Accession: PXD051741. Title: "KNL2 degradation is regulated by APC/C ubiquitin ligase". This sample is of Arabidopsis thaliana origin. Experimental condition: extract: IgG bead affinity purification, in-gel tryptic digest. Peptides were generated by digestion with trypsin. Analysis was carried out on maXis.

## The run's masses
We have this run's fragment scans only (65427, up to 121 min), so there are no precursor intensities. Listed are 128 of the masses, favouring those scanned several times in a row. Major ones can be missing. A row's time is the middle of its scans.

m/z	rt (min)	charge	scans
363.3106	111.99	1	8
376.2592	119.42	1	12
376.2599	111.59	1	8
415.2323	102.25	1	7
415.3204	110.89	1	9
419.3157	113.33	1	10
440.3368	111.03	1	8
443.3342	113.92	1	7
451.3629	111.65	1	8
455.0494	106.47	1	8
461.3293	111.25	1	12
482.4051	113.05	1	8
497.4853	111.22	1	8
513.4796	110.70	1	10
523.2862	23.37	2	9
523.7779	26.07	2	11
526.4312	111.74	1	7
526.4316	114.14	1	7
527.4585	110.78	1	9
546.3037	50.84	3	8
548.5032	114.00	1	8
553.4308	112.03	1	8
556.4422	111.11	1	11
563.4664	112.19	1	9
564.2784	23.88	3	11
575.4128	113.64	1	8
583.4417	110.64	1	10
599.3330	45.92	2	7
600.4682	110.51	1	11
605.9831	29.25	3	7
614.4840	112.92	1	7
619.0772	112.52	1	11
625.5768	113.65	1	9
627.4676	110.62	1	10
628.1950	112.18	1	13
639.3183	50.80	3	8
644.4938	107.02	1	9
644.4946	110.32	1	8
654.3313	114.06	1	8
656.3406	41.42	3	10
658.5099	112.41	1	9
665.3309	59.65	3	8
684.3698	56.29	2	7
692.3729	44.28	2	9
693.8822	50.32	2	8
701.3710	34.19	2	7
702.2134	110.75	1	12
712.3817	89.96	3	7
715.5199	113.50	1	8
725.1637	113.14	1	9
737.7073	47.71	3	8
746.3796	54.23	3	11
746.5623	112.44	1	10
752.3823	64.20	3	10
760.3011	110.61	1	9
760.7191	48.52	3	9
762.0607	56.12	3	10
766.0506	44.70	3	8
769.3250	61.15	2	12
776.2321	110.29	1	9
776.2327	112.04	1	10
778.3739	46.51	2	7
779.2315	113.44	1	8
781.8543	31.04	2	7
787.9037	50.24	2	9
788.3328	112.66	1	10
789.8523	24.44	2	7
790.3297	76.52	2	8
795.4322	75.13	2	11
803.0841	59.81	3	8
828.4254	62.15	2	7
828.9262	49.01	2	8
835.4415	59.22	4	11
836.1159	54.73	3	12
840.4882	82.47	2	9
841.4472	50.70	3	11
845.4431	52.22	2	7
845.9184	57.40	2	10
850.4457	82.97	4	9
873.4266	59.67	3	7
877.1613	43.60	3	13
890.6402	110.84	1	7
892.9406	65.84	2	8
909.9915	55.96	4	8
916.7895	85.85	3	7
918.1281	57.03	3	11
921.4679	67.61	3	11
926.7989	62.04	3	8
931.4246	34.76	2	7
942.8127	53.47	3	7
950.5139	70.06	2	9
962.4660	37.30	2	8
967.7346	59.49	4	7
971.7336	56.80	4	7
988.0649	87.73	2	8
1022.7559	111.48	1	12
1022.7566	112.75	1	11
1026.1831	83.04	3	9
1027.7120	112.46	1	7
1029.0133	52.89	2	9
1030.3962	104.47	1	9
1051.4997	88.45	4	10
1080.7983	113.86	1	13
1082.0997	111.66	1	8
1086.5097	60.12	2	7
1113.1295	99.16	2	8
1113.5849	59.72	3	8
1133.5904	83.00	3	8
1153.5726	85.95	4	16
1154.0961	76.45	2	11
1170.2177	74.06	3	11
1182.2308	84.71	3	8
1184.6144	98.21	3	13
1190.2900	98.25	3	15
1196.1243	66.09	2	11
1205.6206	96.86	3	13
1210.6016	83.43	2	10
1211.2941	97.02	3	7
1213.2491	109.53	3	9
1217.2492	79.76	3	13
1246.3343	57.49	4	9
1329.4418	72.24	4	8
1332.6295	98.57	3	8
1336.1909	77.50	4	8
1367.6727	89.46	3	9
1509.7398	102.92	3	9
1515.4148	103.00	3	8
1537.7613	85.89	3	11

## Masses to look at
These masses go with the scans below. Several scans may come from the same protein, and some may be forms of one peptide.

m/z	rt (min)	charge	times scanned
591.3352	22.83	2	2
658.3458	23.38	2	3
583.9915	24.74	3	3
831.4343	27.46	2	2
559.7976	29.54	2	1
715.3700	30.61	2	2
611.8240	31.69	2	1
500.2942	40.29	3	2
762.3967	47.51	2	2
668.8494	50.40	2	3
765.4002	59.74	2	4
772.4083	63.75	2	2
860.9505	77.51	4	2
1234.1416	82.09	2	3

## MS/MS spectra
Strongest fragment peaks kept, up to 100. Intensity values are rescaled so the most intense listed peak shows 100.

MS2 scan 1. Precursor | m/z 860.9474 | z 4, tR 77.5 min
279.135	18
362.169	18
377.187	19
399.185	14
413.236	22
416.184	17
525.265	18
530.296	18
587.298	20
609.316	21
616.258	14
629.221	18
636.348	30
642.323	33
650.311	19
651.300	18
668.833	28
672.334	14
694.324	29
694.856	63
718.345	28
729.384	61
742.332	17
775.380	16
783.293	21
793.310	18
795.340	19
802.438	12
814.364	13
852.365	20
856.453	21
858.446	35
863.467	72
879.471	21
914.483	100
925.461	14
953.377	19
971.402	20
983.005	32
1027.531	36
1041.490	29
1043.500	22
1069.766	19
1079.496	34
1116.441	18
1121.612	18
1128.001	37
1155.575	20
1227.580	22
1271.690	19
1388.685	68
Peak annotations:
mz,ion
1079.496,y9
1388.685,y12
694.856,y12²⁺
1271.690,b11
636.348,b11²⁺
729.384,b12²⁺
914.483,b16²⁺
856.453,precursor-H2O⁴⁺
Potential peptides:
  EFIHVHPNIAIWLADAPQPVLEVMEEVSEK - 60%

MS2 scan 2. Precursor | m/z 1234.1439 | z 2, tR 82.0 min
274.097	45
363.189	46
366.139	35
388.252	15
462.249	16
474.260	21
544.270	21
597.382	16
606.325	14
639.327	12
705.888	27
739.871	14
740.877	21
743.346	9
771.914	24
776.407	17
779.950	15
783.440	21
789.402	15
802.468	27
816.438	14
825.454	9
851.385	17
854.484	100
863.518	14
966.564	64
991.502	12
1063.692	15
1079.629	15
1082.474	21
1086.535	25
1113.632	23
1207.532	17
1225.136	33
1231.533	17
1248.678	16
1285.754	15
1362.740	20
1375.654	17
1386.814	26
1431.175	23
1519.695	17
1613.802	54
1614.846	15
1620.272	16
Peak annotations:
mz,ion
363.189,y3
462.249,y4
851.385,y7
1613.802,y14
597.382,b5
783.440,b7
854.484,b8
1225.136,precursor-H2O²⁺
Potential peptides:
  IAIWLADAPQPVLEVMEEVSEK - 85%

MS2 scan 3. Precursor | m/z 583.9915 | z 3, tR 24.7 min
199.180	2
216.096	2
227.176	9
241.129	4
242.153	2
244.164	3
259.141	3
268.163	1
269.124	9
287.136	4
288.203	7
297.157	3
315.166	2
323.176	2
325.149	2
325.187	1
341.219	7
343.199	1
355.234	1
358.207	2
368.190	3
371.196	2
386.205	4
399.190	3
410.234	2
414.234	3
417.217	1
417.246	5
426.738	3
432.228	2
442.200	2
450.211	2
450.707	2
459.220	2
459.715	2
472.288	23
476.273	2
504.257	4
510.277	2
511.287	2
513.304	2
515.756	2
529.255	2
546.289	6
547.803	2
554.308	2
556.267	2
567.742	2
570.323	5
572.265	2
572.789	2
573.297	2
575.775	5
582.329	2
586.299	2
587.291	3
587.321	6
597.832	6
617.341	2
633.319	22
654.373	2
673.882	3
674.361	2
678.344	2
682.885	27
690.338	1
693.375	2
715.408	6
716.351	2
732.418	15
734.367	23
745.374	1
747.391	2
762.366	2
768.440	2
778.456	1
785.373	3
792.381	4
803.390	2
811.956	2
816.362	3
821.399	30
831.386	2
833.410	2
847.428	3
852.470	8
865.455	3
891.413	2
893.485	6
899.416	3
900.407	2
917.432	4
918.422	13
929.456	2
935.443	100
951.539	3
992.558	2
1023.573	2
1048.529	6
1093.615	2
Peak annotations:
mz,ion
472.288,y4
587.321,y5
715.408,y6
358.207,y6²⁺
852.470,y7
426.738,y7²⁺
951.539,y8
476.273,y8²⁺
1093.615,y10
597.832,y11²⁺
654.373,y12²⁺
682.885,y13²⁺
732.418,y14²⁺
216.096,b3
287.136,b4
386.205,b5
582.329,b13²⁺
259.141,y2-NH3
673.882,y13-H2O²⁺
674.361,y13-NH3²⁺
269.124,b4-H2O
368.190,b5-H2O
315.166,internal SAVG
341.219,internal AVGL
343.199,internal GLTA
Potential peptides:
  GASAVGLTAAVHKDPVTR - 99%

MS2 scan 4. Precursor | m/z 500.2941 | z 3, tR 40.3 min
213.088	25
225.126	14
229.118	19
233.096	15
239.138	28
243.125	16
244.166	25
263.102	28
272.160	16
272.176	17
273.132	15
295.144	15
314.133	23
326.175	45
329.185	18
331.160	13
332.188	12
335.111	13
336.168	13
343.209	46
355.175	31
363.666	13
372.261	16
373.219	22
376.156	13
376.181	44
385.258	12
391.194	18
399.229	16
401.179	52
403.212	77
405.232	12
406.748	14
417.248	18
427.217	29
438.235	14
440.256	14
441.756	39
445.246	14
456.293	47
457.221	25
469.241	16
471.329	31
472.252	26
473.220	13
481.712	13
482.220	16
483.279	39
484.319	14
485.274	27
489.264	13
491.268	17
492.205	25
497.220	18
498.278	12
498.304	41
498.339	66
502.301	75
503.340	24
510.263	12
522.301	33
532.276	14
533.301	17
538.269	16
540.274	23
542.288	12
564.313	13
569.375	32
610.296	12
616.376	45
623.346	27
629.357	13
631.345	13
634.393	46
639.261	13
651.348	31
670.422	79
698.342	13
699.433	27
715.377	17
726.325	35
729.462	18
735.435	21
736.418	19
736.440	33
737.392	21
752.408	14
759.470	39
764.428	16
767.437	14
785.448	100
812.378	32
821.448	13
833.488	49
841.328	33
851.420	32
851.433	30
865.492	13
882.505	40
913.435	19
Peak annotations:
mz,ion
244.166,y2
372.261,y3
471.329,y4
634.393,y5
735.435,y6
391.194,b3
538.269,b4
651.348,b5
326.175,b5²⁺
764.428,b6
865.492,b7
564.313,b9²⁺
736.440,a6
Potential peptides:
  FKDFLLTYVKPK - 90%

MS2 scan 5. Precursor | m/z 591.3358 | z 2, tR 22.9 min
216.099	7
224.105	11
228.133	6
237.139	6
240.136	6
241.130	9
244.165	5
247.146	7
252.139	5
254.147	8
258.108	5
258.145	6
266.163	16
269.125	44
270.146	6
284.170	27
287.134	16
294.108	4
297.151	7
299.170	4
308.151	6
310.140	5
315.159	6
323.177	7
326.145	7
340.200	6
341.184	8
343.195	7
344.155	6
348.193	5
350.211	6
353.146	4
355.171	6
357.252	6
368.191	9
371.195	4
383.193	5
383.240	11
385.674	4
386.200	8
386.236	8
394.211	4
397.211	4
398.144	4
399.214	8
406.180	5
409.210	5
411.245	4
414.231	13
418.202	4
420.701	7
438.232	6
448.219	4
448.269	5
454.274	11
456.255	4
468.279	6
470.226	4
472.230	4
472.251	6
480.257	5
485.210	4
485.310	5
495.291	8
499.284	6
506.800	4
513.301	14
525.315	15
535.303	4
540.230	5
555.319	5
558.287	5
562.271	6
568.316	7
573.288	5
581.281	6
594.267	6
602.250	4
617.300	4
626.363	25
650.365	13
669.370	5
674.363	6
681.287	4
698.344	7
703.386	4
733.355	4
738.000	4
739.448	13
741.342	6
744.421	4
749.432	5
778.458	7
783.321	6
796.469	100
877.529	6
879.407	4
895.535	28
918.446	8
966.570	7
Relative to scan 3, the neutral mass is about 568.30 Da lighter. Recurring here: scan 3's b3, b4 and b5. Shifted by that mass, divided by the ion's charge: scan 3's y7 to 284.170 (y2 here), y8 to 383.240 (y3 here), y10 to 525.315 (y5 here), y14²⁺ to 448.269 (y9²⁺ here).
Peak annotations:
mz,ion
284.170,y2
383.240,y3
454.274,y4
525.315,y5
626.363,y6
739.448,y7
796.469,y8
895.535,y9
448.269,y9²⁺
966.570,y10
216.099,b3
287.134,b4
386.200,b5
266.163,y2-H2O
778.458,y8-H2O
877.529,y9-H2O
269.125,b4-H2O
368.191,b5-H2O
228.133,internal AVG
240.136,internal SAV-H2O
258.145,internal SAV
343.195,internal GLTA
Potential peptides:
  GASAVGLTAAVHK - 99%

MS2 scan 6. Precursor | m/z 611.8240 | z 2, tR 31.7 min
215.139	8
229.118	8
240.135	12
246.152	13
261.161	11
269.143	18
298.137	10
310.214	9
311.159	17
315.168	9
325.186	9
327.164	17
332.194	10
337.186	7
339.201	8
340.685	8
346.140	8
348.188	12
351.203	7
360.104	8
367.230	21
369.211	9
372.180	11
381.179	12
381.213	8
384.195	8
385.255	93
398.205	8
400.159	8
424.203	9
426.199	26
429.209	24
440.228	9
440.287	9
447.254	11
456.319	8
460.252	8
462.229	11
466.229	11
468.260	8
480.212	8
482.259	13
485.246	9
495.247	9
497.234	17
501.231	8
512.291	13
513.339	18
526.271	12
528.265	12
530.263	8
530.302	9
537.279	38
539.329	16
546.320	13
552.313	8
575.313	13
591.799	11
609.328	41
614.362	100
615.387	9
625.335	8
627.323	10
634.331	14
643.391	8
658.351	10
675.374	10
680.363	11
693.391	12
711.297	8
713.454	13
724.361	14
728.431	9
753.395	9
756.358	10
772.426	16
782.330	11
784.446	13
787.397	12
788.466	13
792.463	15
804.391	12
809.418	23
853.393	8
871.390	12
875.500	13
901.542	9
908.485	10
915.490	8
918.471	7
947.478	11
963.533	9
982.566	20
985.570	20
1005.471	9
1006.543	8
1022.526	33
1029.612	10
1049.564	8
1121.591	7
Peak annotations:
mz,ion
552.313,y4
680.363,y5
340.685,y5²⁺
809.418,y6
908.485,y7
1022.526,y8
1121.591,y9
315.168,b3
298.137,b3-NH3
Potential peptides:
  TVNVEQTIYR - 85%

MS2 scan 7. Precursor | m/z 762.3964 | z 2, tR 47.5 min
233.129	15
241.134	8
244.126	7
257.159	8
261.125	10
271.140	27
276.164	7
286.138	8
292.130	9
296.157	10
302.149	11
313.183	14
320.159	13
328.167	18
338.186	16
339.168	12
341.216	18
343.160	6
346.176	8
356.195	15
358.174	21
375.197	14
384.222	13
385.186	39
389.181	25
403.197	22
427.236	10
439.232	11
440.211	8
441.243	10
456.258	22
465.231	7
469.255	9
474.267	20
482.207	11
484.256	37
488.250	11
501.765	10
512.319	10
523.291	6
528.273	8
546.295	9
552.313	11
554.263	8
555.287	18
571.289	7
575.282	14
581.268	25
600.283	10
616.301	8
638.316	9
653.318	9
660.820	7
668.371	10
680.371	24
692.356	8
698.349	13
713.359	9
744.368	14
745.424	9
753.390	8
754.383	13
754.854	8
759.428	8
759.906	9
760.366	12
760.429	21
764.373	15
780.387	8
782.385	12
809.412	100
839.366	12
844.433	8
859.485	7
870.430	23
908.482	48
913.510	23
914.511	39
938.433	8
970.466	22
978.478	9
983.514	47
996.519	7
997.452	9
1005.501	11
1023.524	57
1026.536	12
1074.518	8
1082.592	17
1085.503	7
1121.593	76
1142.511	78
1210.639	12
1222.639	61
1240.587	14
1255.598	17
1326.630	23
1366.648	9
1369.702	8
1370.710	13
Against scan 6, this peptide measures about 301.14 Da heavier. Recurring here: that scan's y4, y5, y6, y7 and y9.
Peak annotations:
mz,ion
552.313,y4
680.371,y5
809.412,y6
908.482,y7
1121.593,y9
1222.639,y10
1369.702,y11
302.149,b3
403.197,b4
1005.501,y8-NH3
385.186,b4-H2O
484.256,b5-H2O
698.349,b7-NH3
753.390,precursor-H2O²⁺
328.167,internal PFT-H2O
343.160,internal NVE
346.176,internal PFT
1370.710,y11 M+1
Potential peptides:
  GPFTVNVEQTIYR - 99%

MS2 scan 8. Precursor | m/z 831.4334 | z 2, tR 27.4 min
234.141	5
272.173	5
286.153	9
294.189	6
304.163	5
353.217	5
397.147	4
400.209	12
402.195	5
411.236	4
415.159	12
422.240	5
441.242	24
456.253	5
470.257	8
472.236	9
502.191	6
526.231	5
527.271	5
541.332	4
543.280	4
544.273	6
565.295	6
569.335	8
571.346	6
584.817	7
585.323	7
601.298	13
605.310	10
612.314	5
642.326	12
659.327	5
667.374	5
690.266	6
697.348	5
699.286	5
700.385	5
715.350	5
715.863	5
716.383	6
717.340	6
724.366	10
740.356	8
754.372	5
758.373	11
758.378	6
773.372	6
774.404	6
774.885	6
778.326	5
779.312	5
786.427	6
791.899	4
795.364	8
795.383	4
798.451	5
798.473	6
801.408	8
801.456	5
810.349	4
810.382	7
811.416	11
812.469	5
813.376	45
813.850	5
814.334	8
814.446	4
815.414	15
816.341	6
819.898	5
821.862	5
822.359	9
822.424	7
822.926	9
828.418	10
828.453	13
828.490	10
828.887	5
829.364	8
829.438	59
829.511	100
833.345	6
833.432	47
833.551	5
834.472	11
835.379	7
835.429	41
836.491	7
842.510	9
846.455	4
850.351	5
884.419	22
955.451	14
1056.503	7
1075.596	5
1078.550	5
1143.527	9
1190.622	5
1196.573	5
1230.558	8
Peak annotations:
mz,ion
234.141,y2
605.310,y5
846.455,y7
1075.596,y9
1190.622,y10
724.366,y12²⁺
774.885,y13²⁺
472.236,b4
715.350,b6
758.378,b13²⁺
700.385,y6-H2O
828.453,y7-H2O
829.438,y7-NH3
715.863,y12-NH3²⁺
697.348,b6-H2O
822.424,precursor-H2O²⁺
822.926,precursor-NH3²⁺
Potential peptides:
  LTQEDKTQIEELSK - 99%
Looks chimeric with: GSGSGSSSTAAPDSGYFK, 2+, precursor 831.87. Ions: y5 601.298, b10 779.312, y7 813.376, b11 850.351, y9 955.451, y11 1143.527, y12 1230.558

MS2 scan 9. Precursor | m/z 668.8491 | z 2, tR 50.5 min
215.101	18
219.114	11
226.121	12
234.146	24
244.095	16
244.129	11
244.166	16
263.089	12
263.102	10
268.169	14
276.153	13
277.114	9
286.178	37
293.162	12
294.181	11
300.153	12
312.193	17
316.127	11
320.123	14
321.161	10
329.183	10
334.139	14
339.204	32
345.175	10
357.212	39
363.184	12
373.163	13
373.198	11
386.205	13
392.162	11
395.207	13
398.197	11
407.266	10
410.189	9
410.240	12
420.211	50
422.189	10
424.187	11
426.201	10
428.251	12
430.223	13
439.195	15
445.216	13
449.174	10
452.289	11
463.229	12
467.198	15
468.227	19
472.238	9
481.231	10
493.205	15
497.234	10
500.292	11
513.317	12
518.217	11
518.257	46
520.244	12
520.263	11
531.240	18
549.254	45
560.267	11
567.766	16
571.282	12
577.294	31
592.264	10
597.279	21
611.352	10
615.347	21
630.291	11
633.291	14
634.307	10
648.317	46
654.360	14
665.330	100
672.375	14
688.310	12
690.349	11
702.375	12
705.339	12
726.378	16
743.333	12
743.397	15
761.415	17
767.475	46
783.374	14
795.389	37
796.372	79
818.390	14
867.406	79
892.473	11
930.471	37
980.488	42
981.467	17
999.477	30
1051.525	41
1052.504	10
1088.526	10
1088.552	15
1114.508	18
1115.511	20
Peak annotations:
mz,ion
276.153,y2
518.257,y5
665.330,y6
796.372,y7
867.406,y8
980.488,y9
1051.525,y10
286.178,b3
357.212,b4
672.375,b7
386.205,y3-H2O
268.169,b3-H2O
339.204,b4-H2O
452.289,b5-H2O
654.360,b7-H2O
Potential peptides:
  TALALAMFGGQEK - 99%

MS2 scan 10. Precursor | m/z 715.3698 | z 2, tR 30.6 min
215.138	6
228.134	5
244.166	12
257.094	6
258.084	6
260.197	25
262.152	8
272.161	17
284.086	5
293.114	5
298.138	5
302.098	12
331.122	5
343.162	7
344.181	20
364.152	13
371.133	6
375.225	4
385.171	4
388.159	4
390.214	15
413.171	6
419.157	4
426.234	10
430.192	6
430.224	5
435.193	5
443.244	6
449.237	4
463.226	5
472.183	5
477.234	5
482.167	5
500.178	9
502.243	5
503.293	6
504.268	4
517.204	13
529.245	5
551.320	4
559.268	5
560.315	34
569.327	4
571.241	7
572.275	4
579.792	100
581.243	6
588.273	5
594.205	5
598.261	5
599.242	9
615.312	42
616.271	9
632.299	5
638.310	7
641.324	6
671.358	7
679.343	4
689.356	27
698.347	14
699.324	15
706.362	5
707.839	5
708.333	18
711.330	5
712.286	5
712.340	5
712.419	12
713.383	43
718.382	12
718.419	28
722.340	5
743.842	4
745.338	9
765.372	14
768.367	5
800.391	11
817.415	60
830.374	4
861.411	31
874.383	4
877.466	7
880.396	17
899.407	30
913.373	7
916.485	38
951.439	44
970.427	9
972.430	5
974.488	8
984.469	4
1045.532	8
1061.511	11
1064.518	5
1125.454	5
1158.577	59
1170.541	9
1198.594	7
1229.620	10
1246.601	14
Peak annotations:
mz,ion
260.197,y2
375.225,y3
504.268,y4
641.324,y5
698.347,y6
861.411,y7
974.488,y8
1158.577,y10
579.792,y10²⁺
1229.620,y11
615.312,y11²⁺
272.161,b3
569.327,b6
1170.541,b11
551.320,b6-H2O
244.166,a3
706.362,precursor-H2O²⁺
Potential peptides:
  SIAPSIYGHEDIK - 99%
Looks chimeric with: TIEVEEDEPVKEGEEGEPK, 3+, precursor 715.00. Ions: b2 215.138, b3 344.181, y5 559.268, y7 745.338, y8 874.383, y11 1198.594

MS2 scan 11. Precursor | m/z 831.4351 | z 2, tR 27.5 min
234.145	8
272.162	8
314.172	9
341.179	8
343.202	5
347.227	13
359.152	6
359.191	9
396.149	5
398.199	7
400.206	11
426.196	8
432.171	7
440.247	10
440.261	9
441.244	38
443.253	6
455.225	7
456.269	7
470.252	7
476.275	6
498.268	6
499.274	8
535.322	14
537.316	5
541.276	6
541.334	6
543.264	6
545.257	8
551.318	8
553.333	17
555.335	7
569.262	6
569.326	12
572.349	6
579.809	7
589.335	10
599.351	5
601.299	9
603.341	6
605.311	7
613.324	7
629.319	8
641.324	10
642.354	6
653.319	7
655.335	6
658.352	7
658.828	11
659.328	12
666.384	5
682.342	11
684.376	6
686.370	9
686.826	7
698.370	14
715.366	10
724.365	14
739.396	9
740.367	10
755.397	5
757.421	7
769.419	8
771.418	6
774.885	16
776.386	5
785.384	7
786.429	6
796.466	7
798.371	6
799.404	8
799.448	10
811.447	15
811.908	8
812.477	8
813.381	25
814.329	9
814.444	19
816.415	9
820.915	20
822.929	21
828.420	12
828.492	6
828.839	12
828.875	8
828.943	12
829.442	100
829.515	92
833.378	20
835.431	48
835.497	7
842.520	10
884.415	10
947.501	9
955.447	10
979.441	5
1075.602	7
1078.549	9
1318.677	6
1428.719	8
The same precursor as scan 8 and at about the same time. Recurring here: scan 8's b6, y2, y5, y9, y12²⁺ and y13²⁺.
Peak annotations:
mz,ion
234.145,y2
347.227,y3
476.275,y4
605.311,y5
947.501,y8
1075.602,y9
724.365,y12²⁺
774.885,y13²⁺
343.202,b3
715.366,b6
816.415,b7
1428.719,b12
829.442,y7-NH3
569.262,b5-H2O
822.929,precursor-NH3²⁺
Potential peptides:
  LTQEDKTQIEELSK - 99%
Looks chimeric with: GSGSGSSSTAAPDSGYFK, 2+, precursor 831.87. Ions: y5 601.299, y7 813.381, y8 884.415, y9 955.447

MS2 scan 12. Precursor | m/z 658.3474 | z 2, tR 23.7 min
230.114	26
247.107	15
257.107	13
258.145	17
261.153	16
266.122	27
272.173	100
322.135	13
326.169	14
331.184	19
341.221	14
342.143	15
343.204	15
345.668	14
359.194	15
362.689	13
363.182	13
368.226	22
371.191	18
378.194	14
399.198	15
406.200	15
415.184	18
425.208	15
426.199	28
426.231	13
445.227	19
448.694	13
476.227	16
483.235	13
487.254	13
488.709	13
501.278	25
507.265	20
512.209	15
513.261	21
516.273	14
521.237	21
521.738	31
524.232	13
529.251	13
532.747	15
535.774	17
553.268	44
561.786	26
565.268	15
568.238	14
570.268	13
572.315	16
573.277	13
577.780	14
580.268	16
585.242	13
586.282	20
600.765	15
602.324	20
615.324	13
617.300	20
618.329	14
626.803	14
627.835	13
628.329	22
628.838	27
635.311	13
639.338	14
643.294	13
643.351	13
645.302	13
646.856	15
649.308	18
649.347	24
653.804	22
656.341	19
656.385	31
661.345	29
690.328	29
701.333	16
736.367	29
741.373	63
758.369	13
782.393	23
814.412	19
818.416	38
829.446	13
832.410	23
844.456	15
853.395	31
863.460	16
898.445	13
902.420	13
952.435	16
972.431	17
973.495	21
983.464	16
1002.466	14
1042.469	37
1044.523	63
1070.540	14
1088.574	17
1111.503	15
Peak annotations:
mz,ion
272.173,y2
602.324,y5
844.456,y7
973.495,y8
487.254,y8²⁺
230.114,b2
343.204,b3
1044.523,b9
326.169,b3-NH3
649.347,precursor-H2O²⁺
Potential peptides:
  TQIEELSKDPR - 95%

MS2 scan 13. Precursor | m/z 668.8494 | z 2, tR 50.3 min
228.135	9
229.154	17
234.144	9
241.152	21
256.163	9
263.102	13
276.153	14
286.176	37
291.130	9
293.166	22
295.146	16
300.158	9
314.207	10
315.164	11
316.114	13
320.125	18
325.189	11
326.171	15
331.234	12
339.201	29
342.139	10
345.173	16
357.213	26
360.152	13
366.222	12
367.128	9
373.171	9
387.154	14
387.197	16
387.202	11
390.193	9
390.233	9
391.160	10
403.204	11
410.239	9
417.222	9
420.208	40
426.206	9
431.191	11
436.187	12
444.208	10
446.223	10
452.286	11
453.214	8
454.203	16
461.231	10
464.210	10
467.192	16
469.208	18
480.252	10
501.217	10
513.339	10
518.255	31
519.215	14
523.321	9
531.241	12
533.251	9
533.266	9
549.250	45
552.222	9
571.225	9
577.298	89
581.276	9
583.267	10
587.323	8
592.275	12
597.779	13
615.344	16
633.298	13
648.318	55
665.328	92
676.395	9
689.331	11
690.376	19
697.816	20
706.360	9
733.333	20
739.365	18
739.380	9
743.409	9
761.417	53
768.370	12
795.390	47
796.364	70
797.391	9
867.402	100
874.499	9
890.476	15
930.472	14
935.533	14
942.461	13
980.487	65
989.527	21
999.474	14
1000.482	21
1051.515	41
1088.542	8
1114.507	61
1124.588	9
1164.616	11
The same precursor as scan 9 and at about the same time. Recurring here: that scan's b4, y2, y5, y6, y7, y8, y9 and y10.
Peak annotations:
mz,ion
276.153,y2
461.231,y4
518.255,y5
665.328,y6
796.364,y7
867.402,y8
980.487,y9
1051.515,y10
1164.616,y11
286.176,b3
357.213,b4
444.208,y4-NH3
339.201,b4-H2O
452.286,b5-H2O
523.321,b6-H2O
256.163,internal ALA
387.202,internal ALAM
Potential peptides:
  TALALAMFGGQEK - 99%

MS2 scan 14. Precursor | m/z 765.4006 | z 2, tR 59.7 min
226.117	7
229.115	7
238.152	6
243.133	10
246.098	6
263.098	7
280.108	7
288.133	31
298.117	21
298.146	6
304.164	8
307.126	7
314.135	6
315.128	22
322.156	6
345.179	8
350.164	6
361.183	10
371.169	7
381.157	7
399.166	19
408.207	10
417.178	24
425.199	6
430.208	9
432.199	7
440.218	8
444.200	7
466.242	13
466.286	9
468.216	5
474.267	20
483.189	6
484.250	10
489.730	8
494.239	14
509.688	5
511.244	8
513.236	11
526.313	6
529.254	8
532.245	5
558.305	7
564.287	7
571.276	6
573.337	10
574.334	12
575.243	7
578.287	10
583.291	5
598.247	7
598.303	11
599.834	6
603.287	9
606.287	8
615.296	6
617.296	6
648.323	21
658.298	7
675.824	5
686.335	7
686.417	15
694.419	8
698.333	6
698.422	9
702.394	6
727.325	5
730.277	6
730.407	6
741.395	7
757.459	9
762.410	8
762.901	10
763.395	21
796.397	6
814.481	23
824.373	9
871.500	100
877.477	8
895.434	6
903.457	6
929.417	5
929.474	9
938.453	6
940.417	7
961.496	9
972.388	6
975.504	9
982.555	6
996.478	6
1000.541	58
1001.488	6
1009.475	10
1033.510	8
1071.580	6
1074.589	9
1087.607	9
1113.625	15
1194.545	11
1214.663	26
Peak annotations:
mz,ion
361.183,y3
474.267,y4
573.337,y5
686.417,y6
757.459,y7
814.481,y8
871.500,y9
1000.541,y10
1113.625,y11
1214.663,y12
417.178,b3
298.117,b2-H2O
399.166,b3-H2O
288.133,a2
315.128,internal EGGA
Potential peptides:
  EWTLEGGALVLADR - 99%

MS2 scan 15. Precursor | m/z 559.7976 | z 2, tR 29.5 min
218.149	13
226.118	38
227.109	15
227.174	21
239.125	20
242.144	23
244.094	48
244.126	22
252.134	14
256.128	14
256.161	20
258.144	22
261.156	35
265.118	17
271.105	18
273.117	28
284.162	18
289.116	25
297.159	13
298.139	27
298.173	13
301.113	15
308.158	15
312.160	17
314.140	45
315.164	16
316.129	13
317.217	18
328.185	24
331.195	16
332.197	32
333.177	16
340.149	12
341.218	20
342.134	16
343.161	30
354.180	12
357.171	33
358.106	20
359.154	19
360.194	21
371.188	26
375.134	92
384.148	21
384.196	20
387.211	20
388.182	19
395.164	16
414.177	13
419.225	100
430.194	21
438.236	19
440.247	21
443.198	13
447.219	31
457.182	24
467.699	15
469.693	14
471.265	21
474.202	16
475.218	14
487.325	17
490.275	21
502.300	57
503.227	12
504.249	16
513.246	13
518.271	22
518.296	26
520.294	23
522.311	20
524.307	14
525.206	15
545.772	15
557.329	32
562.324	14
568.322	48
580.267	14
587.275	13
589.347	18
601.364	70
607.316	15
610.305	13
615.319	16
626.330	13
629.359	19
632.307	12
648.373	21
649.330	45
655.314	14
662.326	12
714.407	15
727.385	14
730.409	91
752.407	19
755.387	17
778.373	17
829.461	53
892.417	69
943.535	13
Peak annotations:
mz,ion
261.156,y2
332.197,y3
419.225,y4
518.296,y5
649.330,y6
778.373,y7
892.417,y8
227.174,b2
341.218,b3
244.126,y2-NH3
315.164,y3-NH3
632.307,y6-NH3
Potential peptides:
  LINEMVSANK - 99%
Looks chimeric with: SSNVEVIVDR, 2+, precursor 559.30. Ions: b3 289.116, b4 388.182, y4 502.300, y5 601.364, y6 730.409

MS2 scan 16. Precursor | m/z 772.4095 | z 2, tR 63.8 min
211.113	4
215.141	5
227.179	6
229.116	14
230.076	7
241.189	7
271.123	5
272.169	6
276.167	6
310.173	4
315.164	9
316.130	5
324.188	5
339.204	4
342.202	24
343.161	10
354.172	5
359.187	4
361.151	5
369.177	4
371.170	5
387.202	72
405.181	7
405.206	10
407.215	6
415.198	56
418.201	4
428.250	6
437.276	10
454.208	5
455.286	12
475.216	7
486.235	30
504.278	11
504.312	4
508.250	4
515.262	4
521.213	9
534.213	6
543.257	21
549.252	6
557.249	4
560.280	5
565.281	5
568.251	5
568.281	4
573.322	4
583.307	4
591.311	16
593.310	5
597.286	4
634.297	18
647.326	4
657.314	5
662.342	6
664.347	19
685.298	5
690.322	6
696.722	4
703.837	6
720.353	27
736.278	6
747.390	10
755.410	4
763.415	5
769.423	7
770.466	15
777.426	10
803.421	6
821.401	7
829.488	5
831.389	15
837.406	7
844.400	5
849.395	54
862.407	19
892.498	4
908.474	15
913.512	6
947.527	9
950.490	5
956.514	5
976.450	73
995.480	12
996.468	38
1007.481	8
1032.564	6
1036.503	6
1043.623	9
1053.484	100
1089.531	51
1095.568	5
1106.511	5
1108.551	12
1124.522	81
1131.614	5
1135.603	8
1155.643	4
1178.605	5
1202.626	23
Peak annotations:
mz,ion
521.213,y4
634.297,y5
862.407,y7
976.450,y8
1089.531,y9
1202.626,y10
229.116,b2
342.202,b3
455.286,b4
844.400,y7-H2O
324.188,b3-H2O
437.276,b4-H2O
343.161,internal LND
Potential peptides:
  EVILLNDLIDC[+57.0215]AR - 99%

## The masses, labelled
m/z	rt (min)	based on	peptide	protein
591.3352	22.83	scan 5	GASAVGLTAAVHK	MCM2
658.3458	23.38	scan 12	TQIEELSKDPR	MCM2
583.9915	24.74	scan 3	GASAVGLTAAVHKDPVTR	MCM2
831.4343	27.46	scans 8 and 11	LTQEDKTQIEELSK	MCM2
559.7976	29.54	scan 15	LINEMVSANK	MCM2
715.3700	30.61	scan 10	SIAPSIYGHEDIK	MCM2
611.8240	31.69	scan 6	TVNVEQTIYR	MCM2
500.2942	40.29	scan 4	FKDFLLTYVKPK	MCM2
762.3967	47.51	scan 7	GPFTVNVEQTIYR	MCM2
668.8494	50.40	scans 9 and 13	TALALAMFGGQEK	MCM2
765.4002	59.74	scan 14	EWTLEGGALVLADR	MCM2
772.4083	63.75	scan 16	EVILLNDLIDC[+57.0215]AR	MCM2
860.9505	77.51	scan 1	EFIHVHPNIAIWLADAPQPVLEVMEEVSEK (uncertain)	MCM2, if the peptide is right
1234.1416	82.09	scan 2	IAIWLADAPQPVLEVMEEVSEK	MCM2

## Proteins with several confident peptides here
- Scans 2, 3, 4, 5, 6, 7, 8, 9, 10, 11, 12, 13, 14, 15 and 16: 13 peptides of DNA replication licensing factor MCM2 (MCM2, Q9LPD9). These scans cover residues 222-233, 244-253, 270-291, 385-397, 421-433, 482-498, 506-531 and 576-607 of its 936 residues. Scan 1 may belong here too.